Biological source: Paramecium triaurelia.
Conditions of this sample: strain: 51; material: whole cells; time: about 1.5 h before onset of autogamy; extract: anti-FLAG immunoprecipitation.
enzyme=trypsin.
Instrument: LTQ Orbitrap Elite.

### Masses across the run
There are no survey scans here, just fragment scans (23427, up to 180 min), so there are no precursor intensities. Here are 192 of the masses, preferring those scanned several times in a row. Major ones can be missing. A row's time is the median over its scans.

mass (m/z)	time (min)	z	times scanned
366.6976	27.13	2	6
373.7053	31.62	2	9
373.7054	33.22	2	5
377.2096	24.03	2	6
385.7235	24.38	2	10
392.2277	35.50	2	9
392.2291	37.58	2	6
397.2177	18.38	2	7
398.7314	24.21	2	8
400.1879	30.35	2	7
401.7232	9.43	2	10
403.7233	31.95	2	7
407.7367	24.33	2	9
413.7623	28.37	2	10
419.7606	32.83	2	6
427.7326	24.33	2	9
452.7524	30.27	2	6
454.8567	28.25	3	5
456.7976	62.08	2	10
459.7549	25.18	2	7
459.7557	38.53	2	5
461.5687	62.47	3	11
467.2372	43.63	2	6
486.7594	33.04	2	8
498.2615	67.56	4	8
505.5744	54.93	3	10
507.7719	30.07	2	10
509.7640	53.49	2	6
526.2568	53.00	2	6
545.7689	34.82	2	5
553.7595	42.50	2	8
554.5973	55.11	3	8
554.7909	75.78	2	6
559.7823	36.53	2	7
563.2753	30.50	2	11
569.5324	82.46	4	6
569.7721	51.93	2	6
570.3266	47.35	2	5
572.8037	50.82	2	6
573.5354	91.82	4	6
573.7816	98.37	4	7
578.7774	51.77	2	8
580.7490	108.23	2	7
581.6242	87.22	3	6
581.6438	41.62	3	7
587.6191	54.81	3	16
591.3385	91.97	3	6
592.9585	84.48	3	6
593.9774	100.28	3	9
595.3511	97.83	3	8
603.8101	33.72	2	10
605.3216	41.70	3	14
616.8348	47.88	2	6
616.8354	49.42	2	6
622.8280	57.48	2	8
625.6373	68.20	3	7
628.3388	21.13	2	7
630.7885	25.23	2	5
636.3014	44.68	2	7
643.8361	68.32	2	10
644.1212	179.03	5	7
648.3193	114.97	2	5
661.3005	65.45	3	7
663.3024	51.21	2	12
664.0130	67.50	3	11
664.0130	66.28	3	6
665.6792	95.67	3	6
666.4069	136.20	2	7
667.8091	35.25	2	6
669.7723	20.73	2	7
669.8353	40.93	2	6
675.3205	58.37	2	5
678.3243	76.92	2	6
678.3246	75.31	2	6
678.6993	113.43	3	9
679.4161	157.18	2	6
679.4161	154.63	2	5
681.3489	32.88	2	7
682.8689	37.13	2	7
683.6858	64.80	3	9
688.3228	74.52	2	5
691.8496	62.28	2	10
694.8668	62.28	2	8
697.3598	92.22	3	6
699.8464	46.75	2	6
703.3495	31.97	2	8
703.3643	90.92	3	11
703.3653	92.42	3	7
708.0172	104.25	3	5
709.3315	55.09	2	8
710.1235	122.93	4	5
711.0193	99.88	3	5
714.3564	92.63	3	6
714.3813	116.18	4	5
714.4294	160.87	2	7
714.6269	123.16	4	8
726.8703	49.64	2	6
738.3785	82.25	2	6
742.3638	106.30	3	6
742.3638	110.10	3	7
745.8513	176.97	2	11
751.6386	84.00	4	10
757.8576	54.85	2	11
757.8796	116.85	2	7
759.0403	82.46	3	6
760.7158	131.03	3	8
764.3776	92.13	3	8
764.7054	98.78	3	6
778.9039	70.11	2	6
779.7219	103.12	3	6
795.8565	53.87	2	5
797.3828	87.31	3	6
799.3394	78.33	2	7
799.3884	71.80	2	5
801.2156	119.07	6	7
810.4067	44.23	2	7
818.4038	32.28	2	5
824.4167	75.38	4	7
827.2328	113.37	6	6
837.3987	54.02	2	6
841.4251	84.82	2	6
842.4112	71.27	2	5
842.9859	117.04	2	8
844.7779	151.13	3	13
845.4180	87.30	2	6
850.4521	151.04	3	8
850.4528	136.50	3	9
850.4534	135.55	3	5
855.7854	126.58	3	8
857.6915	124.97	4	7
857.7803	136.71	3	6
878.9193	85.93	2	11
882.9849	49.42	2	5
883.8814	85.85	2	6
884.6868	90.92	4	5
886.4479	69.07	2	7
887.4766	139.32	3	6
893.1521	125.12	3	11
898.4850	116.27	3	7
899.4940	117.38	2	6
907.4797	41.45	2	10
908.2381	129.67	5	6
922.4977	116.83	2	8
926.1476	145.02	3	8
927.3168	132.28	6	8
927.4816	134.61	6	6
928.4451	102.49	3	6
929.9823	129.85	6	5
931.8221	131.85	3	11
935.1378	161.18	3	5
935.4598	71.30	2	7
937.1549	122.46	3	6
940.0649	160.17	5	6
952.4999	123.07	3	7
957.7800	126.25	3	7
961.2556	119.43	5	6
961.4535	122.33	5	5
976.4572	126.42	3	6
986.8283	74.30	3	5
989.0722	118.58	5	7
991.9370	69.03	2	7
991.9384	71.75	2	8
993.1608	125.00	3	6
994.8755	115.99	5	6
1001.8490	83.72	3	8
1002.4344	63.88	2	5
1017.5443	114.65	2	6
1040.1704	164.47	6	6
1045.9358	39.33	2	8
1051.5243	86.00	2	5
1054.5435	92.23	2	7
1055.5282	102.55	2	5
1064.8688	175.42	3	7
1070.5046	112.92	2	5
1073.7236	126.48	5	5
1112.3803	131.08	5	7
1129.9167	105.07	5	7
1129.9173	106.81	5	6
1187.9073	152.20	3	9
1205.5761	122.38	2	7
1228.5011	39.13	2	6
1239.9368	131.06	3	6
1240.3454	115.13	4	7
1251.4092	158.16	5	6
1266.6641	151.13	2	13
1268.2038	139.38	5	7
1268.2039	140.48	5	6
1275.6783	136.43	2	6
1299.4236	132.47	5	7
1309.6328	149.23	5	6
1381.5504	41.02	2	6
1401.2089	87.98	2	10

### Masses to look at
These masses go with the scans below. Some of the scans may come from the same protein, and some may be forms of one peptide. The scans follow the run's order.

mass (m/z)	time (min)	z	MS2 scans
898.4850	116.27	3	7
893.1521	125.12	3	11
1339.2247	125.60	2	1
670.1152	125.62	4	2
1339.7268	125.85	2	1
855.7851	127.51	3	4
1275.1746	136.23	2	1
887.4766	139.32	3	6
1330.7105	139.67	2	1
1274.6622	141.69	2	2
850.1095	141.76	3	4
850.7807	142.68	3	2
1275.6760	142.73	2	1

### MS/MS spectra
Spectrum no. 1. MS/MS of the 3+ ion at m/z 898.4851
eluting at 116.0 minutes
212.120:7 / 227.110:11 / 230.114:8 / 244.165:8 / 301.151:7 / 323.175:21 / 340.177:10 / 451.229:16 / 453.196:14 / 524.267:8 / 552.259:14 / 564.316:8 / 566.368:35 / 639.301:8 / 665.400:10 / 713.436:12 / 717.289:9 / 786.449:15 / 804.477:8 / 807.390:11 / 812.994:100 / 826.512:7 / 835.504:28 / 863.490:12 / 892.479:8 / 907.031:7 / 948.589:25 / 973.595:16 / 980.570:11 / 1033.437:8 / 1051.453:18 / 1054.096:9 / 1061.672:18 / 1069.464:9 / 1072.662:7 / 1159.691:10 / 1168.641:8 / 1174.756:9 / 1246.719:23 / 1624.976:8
Candidate: QTQTQM(ox)FSTPPQQLILGIIYNKK
Confidence: 0.99
Protein: Uncharacterized protein (POCTA_138.1.T0710179, A0A8S1VPL6, Paramecium octaurelia)
Peak assignments:
665.400: y_5
835.504: y_7
948.589: y_8
1061.672: y_9
1174.756: y_10
1624.976: y_14
812.994: y_14(2+)
907.031: y_16(2+)
980.570: y_17(2+)
1054.096: y_18(2+)
1168.641: y_20(2+)
230.114: b_2
1069.464: b_9
804.477: y_14-NH3(2+)
717.289: b_6-NH3
1051.453: b_9-H2O
892.479: precursor-H2O(3+)
451.229: int(PPQQ)
564.316: int(PPQQL)

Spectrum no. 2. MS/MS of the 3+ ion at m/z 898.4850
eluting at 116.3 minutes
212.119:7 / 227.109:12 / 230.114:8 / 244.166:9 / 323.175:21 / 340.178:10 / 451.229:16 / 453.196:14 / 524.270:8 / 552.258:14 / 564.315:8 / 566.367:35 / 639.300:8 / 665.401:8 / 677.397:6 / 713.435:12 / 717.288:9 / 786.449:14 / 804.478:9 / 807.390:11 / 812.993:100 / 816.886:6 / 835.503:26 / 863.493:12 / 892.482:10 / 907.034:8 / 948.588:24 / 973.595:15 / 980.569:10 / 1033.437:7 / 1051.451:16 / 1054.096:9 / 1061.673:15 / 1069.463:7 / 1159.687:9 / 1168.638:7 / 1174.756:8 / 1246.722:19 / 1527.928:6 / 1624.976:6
The same precursor as scan 1 and at about the same time. The peaks in common include scan 1's y_8, y_9, y_10, y_14, y_14(2+), y_16(2+), y_17(2+) and y_20(2+).
Candidate: QTQTQM(ox)FSTPPQQLILGIIYNKK
Confidence: 0.99
Protein: Uncharacterized protein (POCTA_138.1.T0710179, A0A8S1VPL6, Paramecium octaurelia)
Peak assignments:
665.401: y_5
835.503: y_7
948.588: y_8
1061.673: y_9
1174.756: y_10
1527.928: y_13
1624.976: y_14
812.993: y_14(2+)
907.034: y_16(2+)
980.569: y_17(2+)
1168.638: y_20(2+)
230.114: b_2
1069.463: b_9
804.478: y_14-NH3(2+)
717.288: b_6-NH3
1051.451: b_9-H2O
892.482: precursor-H2O(3+)
451.229: int(PPQQ)
564.315: int(PPQQL)
677.397: int(PPQQLI)

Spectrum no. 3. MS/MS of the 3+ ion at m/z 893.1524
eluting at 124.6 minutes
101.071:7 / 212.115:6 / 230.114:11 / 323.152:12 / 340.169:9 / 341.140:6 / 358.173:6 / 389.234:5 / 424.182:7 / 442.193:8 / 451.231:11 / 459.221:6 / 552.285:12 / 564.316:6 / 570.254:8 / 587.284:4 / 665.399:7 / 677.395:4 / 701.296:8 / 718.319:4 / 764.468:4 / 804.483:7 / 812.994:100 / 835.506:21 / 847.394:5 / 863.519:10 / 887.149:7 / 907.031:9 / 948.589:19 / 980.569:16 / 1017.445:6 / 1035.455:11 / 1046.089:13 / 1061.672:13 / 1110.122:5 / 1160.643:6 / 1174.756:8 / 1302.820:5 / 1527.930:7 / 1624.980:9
Against scan 2, this peptide measures about 16.00 Da lighter. The peaks in common include scan 2's y_8, y_9, y_10, y_13, y_14, y_14(2+), y_16(2+) and y_17(2+). Moved by the same mass, divided by the ion's charge: scan 2's y_20(2+) to 1160.643.
Candidate: QTQTQMFSTPPQQLILGIIYNKK
Confidence: 0.99
Protein: Uncharacterized protein (POCTA_138.1.T0710179, A0A8S1VPL6, Paramecium octaurelia)
Peak assignments:
665.399: y_5
835.506: y_7
948.589: y_8
1061.672: y_9
1174.756: y_10
1302.820: y_11
1527.930: y_13
764.468: y_13(2+)
1624.980: y_14
812.994: y_14(2+)
863.519: y_15(2+)
907.031: y_16(2+)
980.569: y_17(2+)
1046.089: y_18(2+)
1110.122: y_19(2+)
1160.643: y_20(2+)
230.114: b_2
358.173: b_3
459.221: b_4
587.284: b_5
718.319: b_6
804.483: y_14-NH3(2+)
442.193: b_4-NH3
570.254: b_5-NH3
701.296: b_6-NH3
1035.455: b_9-H2O
101.071: a_1
887.149: precursor-H2O(3+)
451.231: int(PPQQ)
564.316: int(PPQQL)
677.395: int(PPQQLI)

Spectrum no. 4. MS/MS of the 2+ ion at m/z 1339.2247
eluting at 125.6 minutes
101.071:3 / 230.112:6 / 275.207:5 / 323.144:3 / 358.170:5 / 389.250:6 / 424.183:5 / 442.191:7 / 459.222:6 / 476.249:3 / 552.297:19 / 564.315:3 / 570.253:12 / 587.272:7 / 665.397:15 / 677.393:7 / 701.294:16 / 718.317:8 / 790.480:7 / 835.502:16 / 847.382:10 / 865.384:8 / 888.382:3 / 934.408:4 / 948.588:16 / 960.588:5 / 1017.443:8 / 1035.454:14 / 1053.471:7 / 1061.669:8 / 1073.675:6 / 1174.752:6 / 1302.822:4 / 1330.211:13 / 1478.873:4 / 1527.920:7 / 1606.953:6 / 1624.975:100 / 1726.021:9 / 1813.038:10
The same neutral mass as scan 3, at another charge. Shared peaks include that scan's y_5, y_7, y_8, y_9, y_10, y_11, y_13 and y_14.
Candidate: QTQTQMFSTPPQQLILGIIYNKK
Confidence: 0.99
Protein: Uncharacterized protein (POCTA_138.1.T0710179, A0A8S1VPL6, Paramecium octaurelia)
Peak assignments:
275.207: y_2
389.250: y_3
665.397: y_5
835.502: y_7
948.588: y_8
1061.669: y_9
1174.752: y_10
1302.822: y_11
1527.920: y_13
1624.975: y_14
1726.021: y_15
1813.038: y_16
230.112: b_2
358.170: b_3
459.222: b_4
587.272: b_5
718.317: b_6
865.384: b_7
1053.471: b_9
442.191: b_4-NH3
570.253: b_5-NH3
701.294: b_6-NH3
847.382: b_7-H2O
934.408: b_8-H2O
1035.454: b_9-H2O
101.071: a_1
1330.211: precursor-H2O(2+)
564.315: int(PPQQL)
677.393: int(PPQQLI)

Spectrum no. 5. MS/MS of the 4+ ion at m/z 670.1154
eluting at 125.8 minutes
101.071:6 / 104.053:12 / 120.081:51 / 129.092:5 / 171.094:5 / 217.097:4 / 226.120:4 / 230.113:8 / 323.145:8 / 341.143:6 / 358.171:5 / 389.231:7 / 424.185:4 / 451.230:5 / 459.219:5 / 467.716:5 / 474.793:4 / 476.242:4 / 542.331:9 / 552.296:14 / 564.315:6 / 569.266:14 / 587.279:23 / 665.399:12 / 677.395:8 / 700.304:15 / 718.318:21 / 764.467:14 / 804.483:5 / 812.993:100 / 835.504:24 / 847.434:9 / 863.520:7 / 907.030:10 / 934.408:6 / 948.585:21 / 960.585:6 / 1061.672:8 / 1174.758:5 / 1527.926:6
Same neutral mass as scan 4, at another charge and at about the same time. Shared peaks include that scan's b_5, b_6, y_5, y_7, y_8, y_9, y_10 and y_13.
Candidate: QTQTQMFSTPPQQLILGIIYNKK
Confidence: 0.99
Protein: Uncharacterized protein (POCTA_138.1.T0710179, A0A8S1VPL6, Paramecium octaurelia)
Peak assignments:
665.399: y_5
835.504: y_7
948.585: y_8
474.793: y_8(2+)
1061.672: y_9
1174.758: y_10
1527.926: y_13
764.467: y_13(2+)
812.993: y_14(2+)
542.331: y_14(3+)
863.520: y_15(2+)
907.030: y_16(2+)
230.113: b_2
358.171: b_3
459.219: b_4
587.279: b_5
718.318: b_6
804.483: y_14-NH3(2+)
341.143: b_3-NH3
569.266: b_5-H2O
700.304: b_6-H2O
934.408: b_8-H2O
101.071: a_1
226.120: int(PQ)
451.230: int(PPQQ)
564.315: int(PPQQL)
677.395: int(PPQQLI)
104.053: imm(M)
120.081: imm(F)

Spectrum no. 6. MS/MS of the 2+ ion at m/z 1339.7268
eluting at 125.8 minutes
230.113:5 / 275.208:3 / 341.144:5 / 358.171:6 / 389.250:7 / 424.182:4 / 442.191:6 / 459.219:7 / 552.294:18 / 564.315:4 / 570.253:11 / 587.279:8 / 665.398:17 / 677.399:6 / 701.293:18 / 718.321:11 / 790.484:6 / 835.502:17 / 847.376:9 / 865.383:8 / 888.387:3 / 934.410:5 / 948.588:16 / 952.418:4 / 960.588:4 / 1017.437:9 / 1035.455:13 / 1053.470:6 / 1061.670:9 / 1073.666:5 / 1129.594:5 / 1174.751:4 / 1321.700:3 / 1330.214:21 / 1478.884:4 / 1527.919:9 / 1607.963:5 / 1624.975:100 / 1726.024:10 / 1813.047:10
Candidate: QTQTQMFSTPPQQLILGIIYNKK as its M+1 isotope
Confidence: 0.99
Protein: Uncharacterized protein (POCTA_138.1.T0710179, A0A8S1VPL6, Paramecium octaurelia)
Peak assignments:
275.208: y_2
389.250: y_3
665.398: y_5
835.502: y_7
948.588: y_8
1061.670: y_9
1174.751: y_10
1527.919: y_13
1624.975: y_14
1726.024: y_15
1813.047: y_16
230.113: b_2
358.171: b_3
459.219: b_4
587.279: b_5
718.321: b_6
865.383: b_7
952.418: b_8
1053.470: b_9
1607.963: y_14-NH3
341.144: b_3-NH3
442.191: b_4-NH3
570.253: b_5-NH3
701.293: b_6-NH3
847.376: b_7-H2O
934.410: b_8-H2O
1035.455: b_9-H2O
1330.214: precursor-H2O(2+)
564.315: int(PPQQL)
677.399: int(PPQQLI)

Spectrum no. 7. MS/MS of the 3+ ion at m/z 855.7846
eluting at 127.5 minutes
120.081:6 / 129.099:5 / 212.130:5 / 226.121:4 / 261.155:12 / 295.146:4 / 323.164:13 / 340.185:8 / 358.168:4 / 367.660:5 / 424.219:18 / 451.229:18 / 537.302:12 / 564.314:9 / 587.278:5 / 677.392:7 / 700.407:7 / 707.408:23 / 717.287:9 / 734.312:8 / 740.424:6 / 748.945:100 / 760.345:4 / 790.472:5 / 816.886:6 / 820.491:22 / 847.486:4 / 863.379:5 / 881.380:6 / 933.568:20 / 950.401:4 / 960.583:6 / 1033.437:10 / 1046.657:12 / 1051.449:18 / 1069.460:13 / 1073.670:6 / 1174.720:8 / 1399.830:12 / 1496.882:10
Compared with scan 2, the neutral mass is about 128.10 Da lighter. Shared peaks include that scan's b_9. Moved by the same mass: that scan's y_5 to 537.302 (y_4 here), y_7 to 707.408 (y_6 here), y_8 to 820.491 (y_7 here), y_9 to 933.568 (y_8 here), y_10 to 1046.657 (y_9 here).
Candidate: QTQTQM(ox)FSTPPQQLILGIIYNK
Confidence: 0.99
Protein: Uncharacterized protein (POCTA_138.1.T0710179, A0A8S1VPL6, Paramecium octaurelia)
Peak assignments:
261.155: y_2
424.219: y_3
537.302: y_4
707.408: y_6
820.491: y_7
933.568: y_8
1046.657: y_9
1174.720: y_10
1399.830: y_12
1496.882: y_13
748.945: y_13(2+)
358.168: b_3
587.278: b_5
734.312: b_6
881.380: b_7
1069.460: b_9
740.424: y_13-NH3(2+)
717.287: b_6-NH3
950.401: b_8-H2O
1051.449: b_9-H2O
451.229: int(PPQQ)
564.314: int(PPQQL)
677.392: int(PPQQLI)
120.081: imm(F)

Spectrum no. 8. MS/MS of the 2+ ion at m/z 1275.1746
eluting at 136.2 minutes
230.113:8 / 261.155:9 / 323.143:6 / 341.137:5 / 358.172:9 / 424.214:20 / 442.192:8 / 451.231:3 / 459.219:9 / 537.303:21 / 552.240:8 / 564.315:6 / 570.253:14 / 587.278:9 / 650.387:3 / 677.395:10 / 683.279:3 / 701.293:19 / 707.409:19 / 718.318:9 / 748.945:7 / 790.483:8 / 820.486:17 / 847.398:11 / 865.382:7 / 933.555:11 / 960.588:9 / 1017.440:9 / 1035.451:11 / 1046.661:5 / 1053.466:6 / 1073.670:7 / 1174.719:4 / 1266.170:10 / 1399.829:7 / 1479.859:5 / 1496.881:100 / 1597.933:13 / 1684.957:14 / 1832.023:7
Against scan 7, this peptide measures about 16.00 Da lighter. Shared peaks include scan 7's y_4, y_6, y_7, y_9, y_10, y_12, y_13 and y_13(2+). Moved by the same mass: scan 7's b_6 to 718.318, b_7 to 865.382, b_9 to 1053.466.
Candidate: QTQTQMFSTPPQQLILGIIYNK
Confidence: 0.99
Protein: Uncharacterized protein (POCTA_138.1.T0710179, A0A8S1VPL6, Paramecium octaurelia)
Peak assignments:
261.155: y_2
424.214: y_3
537.303: y_4
650.387: y_5
707.409: y_6
820.486: y_7
1046.661: y_9
1174.719: y_10
1399.829: y_12
1496.881: y_13
748.945: y_13(2+)
1597.933: y_14
1684.957: y_15
1832.023: y_16
230.113: b_2
358.172: b_3
459.219: b_4
587.278: b_5
718.318: b_6
865.382: b_7
1053.466: b_9
1479.859: y_13-NH3
442.192: b_4-NH3
570.253: b_5-NH3
701.293: b_6-NH3
1035.451: b_9-H2O
1266.170: precursor-H2O(2+)
451.231: int(PPQQ)
564.315: int(PPQQL)
677.395: int(PPQQLI)

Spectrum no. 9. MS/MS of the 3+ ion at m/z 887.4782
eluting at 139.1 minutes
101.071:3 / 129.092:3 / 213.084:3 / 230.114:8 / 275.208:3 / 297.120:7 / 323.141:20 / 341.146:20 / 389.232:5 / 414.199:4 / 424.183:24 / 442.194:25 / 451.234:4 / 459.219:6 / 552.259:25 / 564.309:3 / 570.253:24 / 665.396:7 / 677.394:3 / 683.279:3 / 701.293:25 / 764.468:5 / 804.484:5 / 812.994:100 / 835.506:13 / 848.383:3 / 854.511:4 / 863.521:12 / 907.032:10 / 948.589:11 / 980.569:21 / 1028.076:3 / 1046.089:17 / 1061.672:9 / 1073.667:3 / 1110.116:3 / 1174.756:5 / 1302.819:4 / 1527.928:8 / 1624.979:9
Compared with scan 5, the neutral mass is about 17.02 Da lighter. Recurring here: that scan's y_8, y_9, y_10, y_13, y_13(2+), y_14(2+), y_15(2+) and y_16(2+). Shifted by that mass: that scan's b_3 to 341.146, b_4 to 442.194, b_5 to 570.253, b_6 to 701.293.
Candidate: (pyro)-QTQTQMFSTPPQQLILGIIYNKK
Confidence: 0.99
Protein: Uncharacterized protein (POCTA_138.1.T0710179, A0A8S1VPL6, Paramecium octaurelia)
Peak assignments:
275.208: y_2
665.396: y_5
835.506: y_7
948.589: y_8
1061.672: y_9
1174.756: y_10
1302.819: y_11
1527.928: y_13
764.468: y_13(2+)
1624.979: y_14
812.994: y_14(2+)
863.521: y_15(2+)
907.032: y_16(2+)
980.569: y_17(2+)
1046.089: y_18(2+)
1110.116: y_19(2+)
341.146: b_3
442.194: b_4
570.253: b_5
701.293: b_6
804.484: y_14-NH3(2+)
854.511: y_15-H2O(2+)
424.183: b_4-H2O
683.279: b_6-H2O
414.199: a_4
230.114: int(TQ)
459.219: int(TQTQ)
101.071: imm(Q)

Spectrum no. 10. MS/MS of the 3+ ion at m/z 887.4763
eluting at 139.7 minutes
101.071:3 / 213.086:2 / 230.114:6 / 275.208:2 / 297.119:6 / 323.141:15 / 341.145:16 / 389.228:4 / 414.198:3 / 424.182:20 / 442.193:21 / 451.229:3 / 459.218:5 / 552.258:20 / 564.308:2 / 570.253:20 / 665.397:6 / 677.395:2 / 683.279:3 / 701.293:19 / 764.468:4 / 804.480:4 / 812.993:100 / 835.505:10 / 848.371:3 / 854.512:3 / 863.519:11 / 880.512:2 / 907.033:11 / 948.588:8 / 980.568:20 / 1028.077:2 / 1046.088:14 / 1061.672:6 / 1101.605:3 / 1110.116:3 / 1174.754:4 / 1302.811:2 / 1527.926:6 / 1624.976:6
Same precursor as scan 9. Shared peaks include that scan's y_13(2+), y_14, y_14(2+), y_15(2+), y_16(2+), y_17(2+), y_18(2+) and y_19(2+).
Candidate: (pyro)-QTQTQMFSTPPQQLILGIIYNKK
Confidence: 0.99
Protein: Uncharacterized protein (POCTA_138.1.T0710179, A0A8S1VPL6, Paramecium octaurelia)
Peak assignments:
275.208: y_2
665.397: y_5
835.505: y_7
948.588: y_8
1061.672: y_9
1174.754: y_10
1302.811: y_11
1527.926: y_13
764.468: y_13(2+)
1624.976: y_14
812.993: y_14(2+)
863.519: y_15(2+)
907.033: y_16(2+)
980.568: y_17(2+)
1046.088: y_18(2+)
1110.116: y_19(2+)
213.086: b_2
341.145: b_3
442.193: b_4
570.253: b_5
701.293: b_6
804.480: y_14-NH3(2+)
854.512: y_15-H2O(2+)
1101.605: y_19-NH3(2+)
424.182: b_4-H2O
683.279: b_6-H2O
414.198: a_4
230.114: int(TQ)
451.229: int(PPQQ)
459.218: int(TQTQ)
677.395: int(PPQQLI)
101.071: imm(Q)

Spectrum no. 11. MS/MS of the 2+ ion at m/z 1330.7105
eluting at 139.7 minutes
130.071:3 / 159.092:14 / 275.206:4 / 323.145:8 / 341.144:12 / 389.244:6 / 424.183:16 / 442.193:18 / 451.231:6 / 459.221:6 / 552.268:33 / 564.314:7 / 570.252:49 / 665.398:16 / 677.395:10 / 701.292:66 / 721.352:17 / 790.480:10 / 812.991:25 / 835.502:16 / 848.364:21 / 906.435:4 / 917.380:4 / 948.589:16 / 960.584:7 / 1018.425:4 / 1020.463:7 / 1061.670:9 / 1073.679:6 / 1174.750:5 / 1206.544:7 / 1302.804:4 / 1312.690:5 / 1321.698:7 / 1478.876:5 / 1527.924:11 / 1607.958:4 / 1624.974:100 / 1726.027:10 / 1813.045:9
The same neutral mass as scan 10, at another charge and at about the same time. Shared peaks include that scan's y_7, y_8, y_9, y_10, y_11, y_13, y_14 and y_14(2+).
Candidate: (pyro)-QTQTQMFSTPPQQLILGIIYNKK
Confidence: 0.99
Protein: Uncharacterized protein (POCTA_138.1.T0710179, A0A8S1VPL6, Paramecium octaurelia)
Peak assignments:
275.206: y_2
665.398: y_5
835.502: y_7
948.589: y_8
1061.670: y_9
1174.750: y_10
1302.804: y_11
1527.924: y_13
1624.974: y_14
812.991: y_14(2+)
1726.027: y_15
1813.045: y_16
341.144: b_3
442.193: b_4
570.252: b_5
701.292: b_6
848.364: b_7
1607.958: y_14-NH3
424.183: b_4-H2O
917.380: b_8-H2O
1018.425: b_9-H2O
1321.698: precursor-H2O(2+)
451.231: int(PPQQ)
459.221: int(TQTQ)
564.314: int(PPQQL)
677.395: int(PPQQLI)

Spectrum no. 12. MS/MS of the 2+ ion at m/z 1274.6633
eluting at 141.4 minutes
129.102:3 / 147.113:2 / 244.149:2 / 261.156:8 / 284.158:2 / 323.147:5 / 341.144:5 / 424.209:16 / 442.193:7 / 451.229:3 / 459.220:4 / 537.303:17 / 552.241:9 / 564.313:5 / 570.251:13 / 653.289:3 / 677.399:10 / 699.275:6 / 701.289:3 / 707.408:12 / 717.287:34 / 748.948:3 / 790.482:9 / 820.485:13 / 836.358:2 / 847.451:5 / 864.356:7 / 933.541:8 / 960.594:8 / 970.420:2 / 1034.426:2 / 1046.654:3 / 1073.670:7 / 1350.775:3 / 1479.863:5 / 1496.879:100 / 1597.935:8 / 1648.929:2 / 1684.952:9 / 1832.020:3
Against scan 7, this peptide measures about 17.02 Da lighter. Recurring here: scan 7's y_2, y_4, y_6, y_7, y_9, y_13 and y_13(2+). Moved by the same mass: scan 7's b_3 to 341.144, b_5 to 570.251, b_6 to 717.287, b_7 to 864.356.
Candidate: (pyro)-QTQTQM(ox)FSTPPQQLILGIIYNK
Confidence: 0.99
Protein: Uncharacterized protein (POCTA_138.1.T0710179, A0A8S1VPL6, Paramecium octaurelia)
Peak assignments:
147.113: y_1
261.156: y_2
537.303: y_4
707.408: y_6
820.485: y_7
1046.654: y_9
1496.879: y_13
748.948: y_13(2+)
1597.935: y_14
1684.952: y_15
1832.020: y_16
341.144: b_3
442.193: b_4
570.251: b_5
717.287: b_6
864.356: b_7
129.102: y_1-H2O
1479.863: y_13-NH3
552.241: b_5-H2O
653.289: b_6-CH4SO
699.275: b_6-H2O
1034.426: b_9-H2O
836.358: a_7
451.229: int(PPQQ)
459.220: int(TQTQ)
564.313: int(PPQQL)
677.399: int(PPQQLI)

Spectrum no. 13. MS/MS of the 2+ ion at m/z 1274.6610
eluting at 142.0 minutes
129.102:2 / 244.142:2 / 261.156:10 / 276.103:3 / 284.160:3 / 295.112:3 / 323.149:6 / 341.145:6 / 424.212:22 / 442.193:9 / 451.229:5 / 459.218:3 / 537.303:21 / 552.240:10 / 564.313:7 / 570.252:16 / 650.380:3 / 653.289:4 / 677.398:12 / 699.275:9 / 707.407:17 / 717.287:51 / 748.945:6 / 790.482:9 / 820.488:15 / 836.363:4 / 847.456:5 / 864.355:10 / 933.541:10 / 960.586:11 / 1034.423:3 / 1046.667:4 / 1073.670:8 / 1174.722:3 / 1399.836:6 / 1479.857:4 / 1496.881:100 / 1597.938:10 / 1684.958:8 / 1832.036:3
The same precursor as scan 12. Shared peaks include that scan's y_6, y_7, y_9, y_13, y_13(2+), y_14, y_15 and y_16.
Candidate: (pyro)-QTQTQM(ox)FSTPPQQLILGIIYNK
Confidence: 0.99
Protein: Uncharacterized protein (POCTA_138.1.T0710179, A0A8S1VPL6, Paramecium octaurelia)
Peak assignments:
261.156: y_2
537.303: y_4
650.380: y_5
707.407: y_6
820.488: y_7
1046.667: y_9
1174.722: y_10
1399.836: y_12
1496.881: y_13
748.945: y_13(2+)
1597.938: y_14
1684.958: y_15
1832.036: y_16
341.145: b_3
442.193: b_4
570.252: b_5
717.287: b_6
864.355: b_7
129.102: y_1-H2O
1479.857: y_13-NH3
552.240: b_5-H2O
653.289: b_6-CH4SO
699.275: b_6-H2O
1034.423: b_9-H2O
836.363: a_7
276.103: int(QM(ox))
295.112: int(M(ox)F)
451.229: int(PPQQ)
459.218: int(TQTQ)
564.313: int(PPQQL)
677.398: int(PPQQLI)

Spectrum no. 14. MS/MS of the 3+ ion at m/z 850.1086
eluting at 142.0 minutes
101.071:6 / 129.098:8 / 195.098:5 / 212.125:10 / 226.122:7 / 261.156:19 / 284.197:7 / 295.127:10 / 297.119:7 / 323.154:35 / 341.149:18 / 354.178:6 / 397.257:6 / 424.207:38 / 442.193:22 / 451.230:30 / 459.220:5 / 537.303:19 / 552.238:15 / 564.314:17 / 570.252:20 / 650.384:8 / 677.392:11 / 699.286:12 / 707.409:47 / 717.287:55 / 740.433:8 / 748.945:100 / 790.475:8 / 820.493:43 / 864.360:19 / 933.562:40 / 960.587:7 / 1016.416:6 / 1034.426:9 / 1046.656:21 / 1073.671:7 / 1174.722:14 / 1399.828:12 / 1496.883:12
Same neutral mass as scan 13, at another charge and at about the same time. Recurring here: scan 13's y_5, y_6, y_7, y_9, y_10, y_12, y_13 and y_13(2+).
Candidate: (pyro)-QTQTQM(ox)FSTPPQQLILGIIYNK
Confidence: 0.99
Protein: Uncharacterized protein (POCTA_138.1.T0710179, A0A8S1VPL6, Paramecium octaurelia)
Peak assignments:
261.156: y_2
537.303: y_4
650.384: y_5
707.409: y_6
820.493: y_7
1046.656: y_9
1174.722: y_10
1399.828: y_12
1496.883: y_13
748.945: y_13(2+)
341.149: b_3
442.193: b_4
570.252: b_5
717.287: b_6
864.360: b_7
740.433: y_13-NH3(2+)
552.238: b_5-H2O
1034.426: b_9-H2O
284.197: int(ILG)
354.178: int(PQQ)
451.230: int(PPQQ)
459.220: int(TQTQ)
564.314: int(PPQQL)
101.071: imm(Q)

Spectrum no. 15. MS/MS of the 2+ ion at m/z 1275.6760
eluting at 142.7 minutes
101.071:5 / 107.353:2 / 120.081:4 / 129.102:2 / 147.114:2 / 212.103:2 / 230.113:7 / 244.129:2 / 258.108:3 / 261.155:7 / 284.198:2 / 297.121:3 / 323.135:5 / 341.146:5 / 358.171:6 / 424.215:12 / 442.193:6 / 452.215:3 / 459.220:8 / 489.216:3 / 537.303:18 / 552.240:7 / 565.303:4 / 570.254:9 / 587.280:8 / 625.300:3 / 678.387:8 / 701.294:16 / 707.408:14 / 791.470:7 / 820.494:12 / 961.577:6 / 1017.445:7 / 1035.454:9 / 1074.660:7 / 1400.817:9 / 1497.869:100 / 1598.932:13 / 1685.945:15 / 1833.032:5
Candidate: QTQTQMFSTPPQ(deam)QLILGIIYNK
Confidence: 0.45
Alternative assignments: QTQTQMFSTPPQQ(deam)LILGIIYNK (0.45)
The doubt is over which residue is modified.
Protein: Uncharacterized protein (POCTA_138.1.T0710179, A0A8S1VPL6, Paramecium octaurelia)
Peak assignments under the best match:
147.114: y_1
261.155: y_2
424.215: y_3
537.303: y_4
707.408: y_6
820.494: y_7
1400.817: y_12
1497.869: y_13
1598.932: y_14
1685.945: y_15
1833.032: y_16
230.113: b_2
358.171: b_3
459.220: b_4
587.280: b_5
129.102: y_1-H2O
244.129: y_2-NH3
212.103: b_2-H2O
341.146: b_3-NH3
442.193: b_4-NH3
570.254: b_5-NH3
701.294: b_6-NH3
1035.454: b_9-H2O
101.071: a_1
258.108: int(Q(deam)Q)
284.198: int(ILG)
452.215: int(PPQ(deam)Q)
489.216: int(QTQM)
678.387: int(PPQ(deam)QLI)
120.081: imm(F)

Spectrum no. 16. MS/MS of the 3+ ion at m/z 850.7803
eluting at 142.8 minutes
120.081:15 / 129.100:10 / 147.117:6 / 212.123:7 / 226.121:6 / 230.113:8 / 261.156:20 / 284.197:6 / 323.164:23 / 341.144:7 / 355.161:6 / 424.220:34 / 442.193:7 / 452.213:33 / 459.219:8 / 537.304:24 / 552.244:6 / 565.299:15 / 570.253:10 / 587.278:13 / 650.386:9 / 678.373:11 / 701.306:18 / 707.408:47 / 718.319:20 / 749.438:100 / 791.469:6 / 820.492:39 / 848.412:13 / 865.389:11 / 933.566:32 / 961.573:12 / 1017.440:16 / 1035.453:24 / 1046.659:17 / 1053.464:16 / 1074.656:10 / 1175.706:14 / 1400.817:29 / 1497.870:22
Relative to scan 8, the neutral mass is about 0.98 Da heavier. The peaks in common include that scan's b_9, y_2, y_3, y_4, y_5, y_6, y_7 and y_9. Moved by the same mass, divided by the ion's charge: scan 8's y_10 to 1175.706, y_12 to 1400.817, y_13 to 1497.870, y_13(2+) to 749.438.
Candidate: QTQTQMFSTPPQQ(deam)LILGIIYNK
Confidence: 0.90
Alternative assignments: QTQTQMFSTPPQ(deam)QLILGIIYNK (0.05)
The doubt is over which residue is modified.
Protein: Uncharacterized protein (POCTA_138.1.T0710179, A0A8S1VPL6, Paramecium octaurelia)
Peak assignments under the best match:
261.156: y_2
424.220: y_3
537.304: y_4
650.386: y_5
707.408: y_6
820.492: y_7
1046.659: y_9
1175.706: y_10
1400.817: y_12
1497.870: y_13
749.438: y_13(2+)
230.113: b_2
459.219: b_4
587.278: b_5
718.319: b_6
865.389: b_7
1053.464: b_9
341.144: b_3-NH3
442.193: b_4-NH3
570.253: b_5-NH3
1035.453: b_9-H2O
284.197: int(ILG)
355.161: int(PQQ(deam))
452.213: int(PPQQ(deam))
565.299: int(PPQQ(deam)L)
120.081: imm(F)

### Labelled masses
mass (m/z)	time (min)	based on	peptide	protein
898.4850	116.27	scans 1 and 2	QTQTQM(ox)FSTPPQQLILGIIYNKK	Uncharacterized protein (A0A8S1VPL6)
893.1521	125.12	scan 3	QTQTQMFSTPPQQLILGIIYNKK	Uncharacterized protein (A0A8S1VPL6)
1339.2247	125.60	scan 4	QTQTQMFSTPPQQLILGIIYNKK	Uncharacterized protein (A0A8S1VPL6)
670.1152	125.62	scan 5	QTQTQMFSTPPQQLILGIIYNKK	Uncharacterized protein (A0A8S1VPL6)
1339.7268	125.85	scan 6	QTQTQMFSTPPQQLILGIIYNKK as its M+1 isotope	Uncharacterized protein (A0A8S1VPL6)
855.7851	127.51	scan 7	QTQTQM(ox)FSTPPQQLILGIIYNK	Uncharacterized protein (A0A8S1VPL6)
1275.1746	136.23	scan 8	QTQTQMFSTPPQQLILGIIYNK	Uncharacterized protein (A0A8S1VPL6)
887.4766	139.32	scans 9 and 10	(pyro)-QTQTQMFSTPPQQLILGIIYNKK	Uncharacterized protein (A0A8S1VPL6)
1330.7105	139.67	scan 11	(pyro)-QTQTQMFSTPPQQLILGIIYNKK	Uncharacterized protein (A0A8S1VPL6)
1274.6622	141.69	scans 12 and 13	(pyro)-QTQTQM(ox)FSTPPQQLILGIIYNK	Uncharacterized protein (A0A8S1VPL6)
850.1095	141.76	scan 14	(pyro)-QTQTQM(ox)FSTPPQQLILGIIYNK	Uncharacterized protein (A0A8S1VPL6)
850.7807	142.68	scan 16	QTQTQMFSTPPQQ(deam)LILGIIYNK (site uncertain)	Uncharacterized protein (A0A8S1VPL6)
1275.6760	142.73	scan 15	QTQTQMFSTPPQ(deam)QLILGIIYNK (site uncertain)	Uncharacterized protein (A0A8S1VPL6)

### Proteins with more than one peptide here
- Scans 1, 2, 3, 4, 5, 6, 7, 8, 9, 10, 11, 12, 13, 14, 15 and 16: 2 peptides of Uncharacterized protein (POCTA_138.1.T0710179, A0A8S1VPL6, Paramecium octaurelia). These scans cover residues 377-399 of its 774 residues.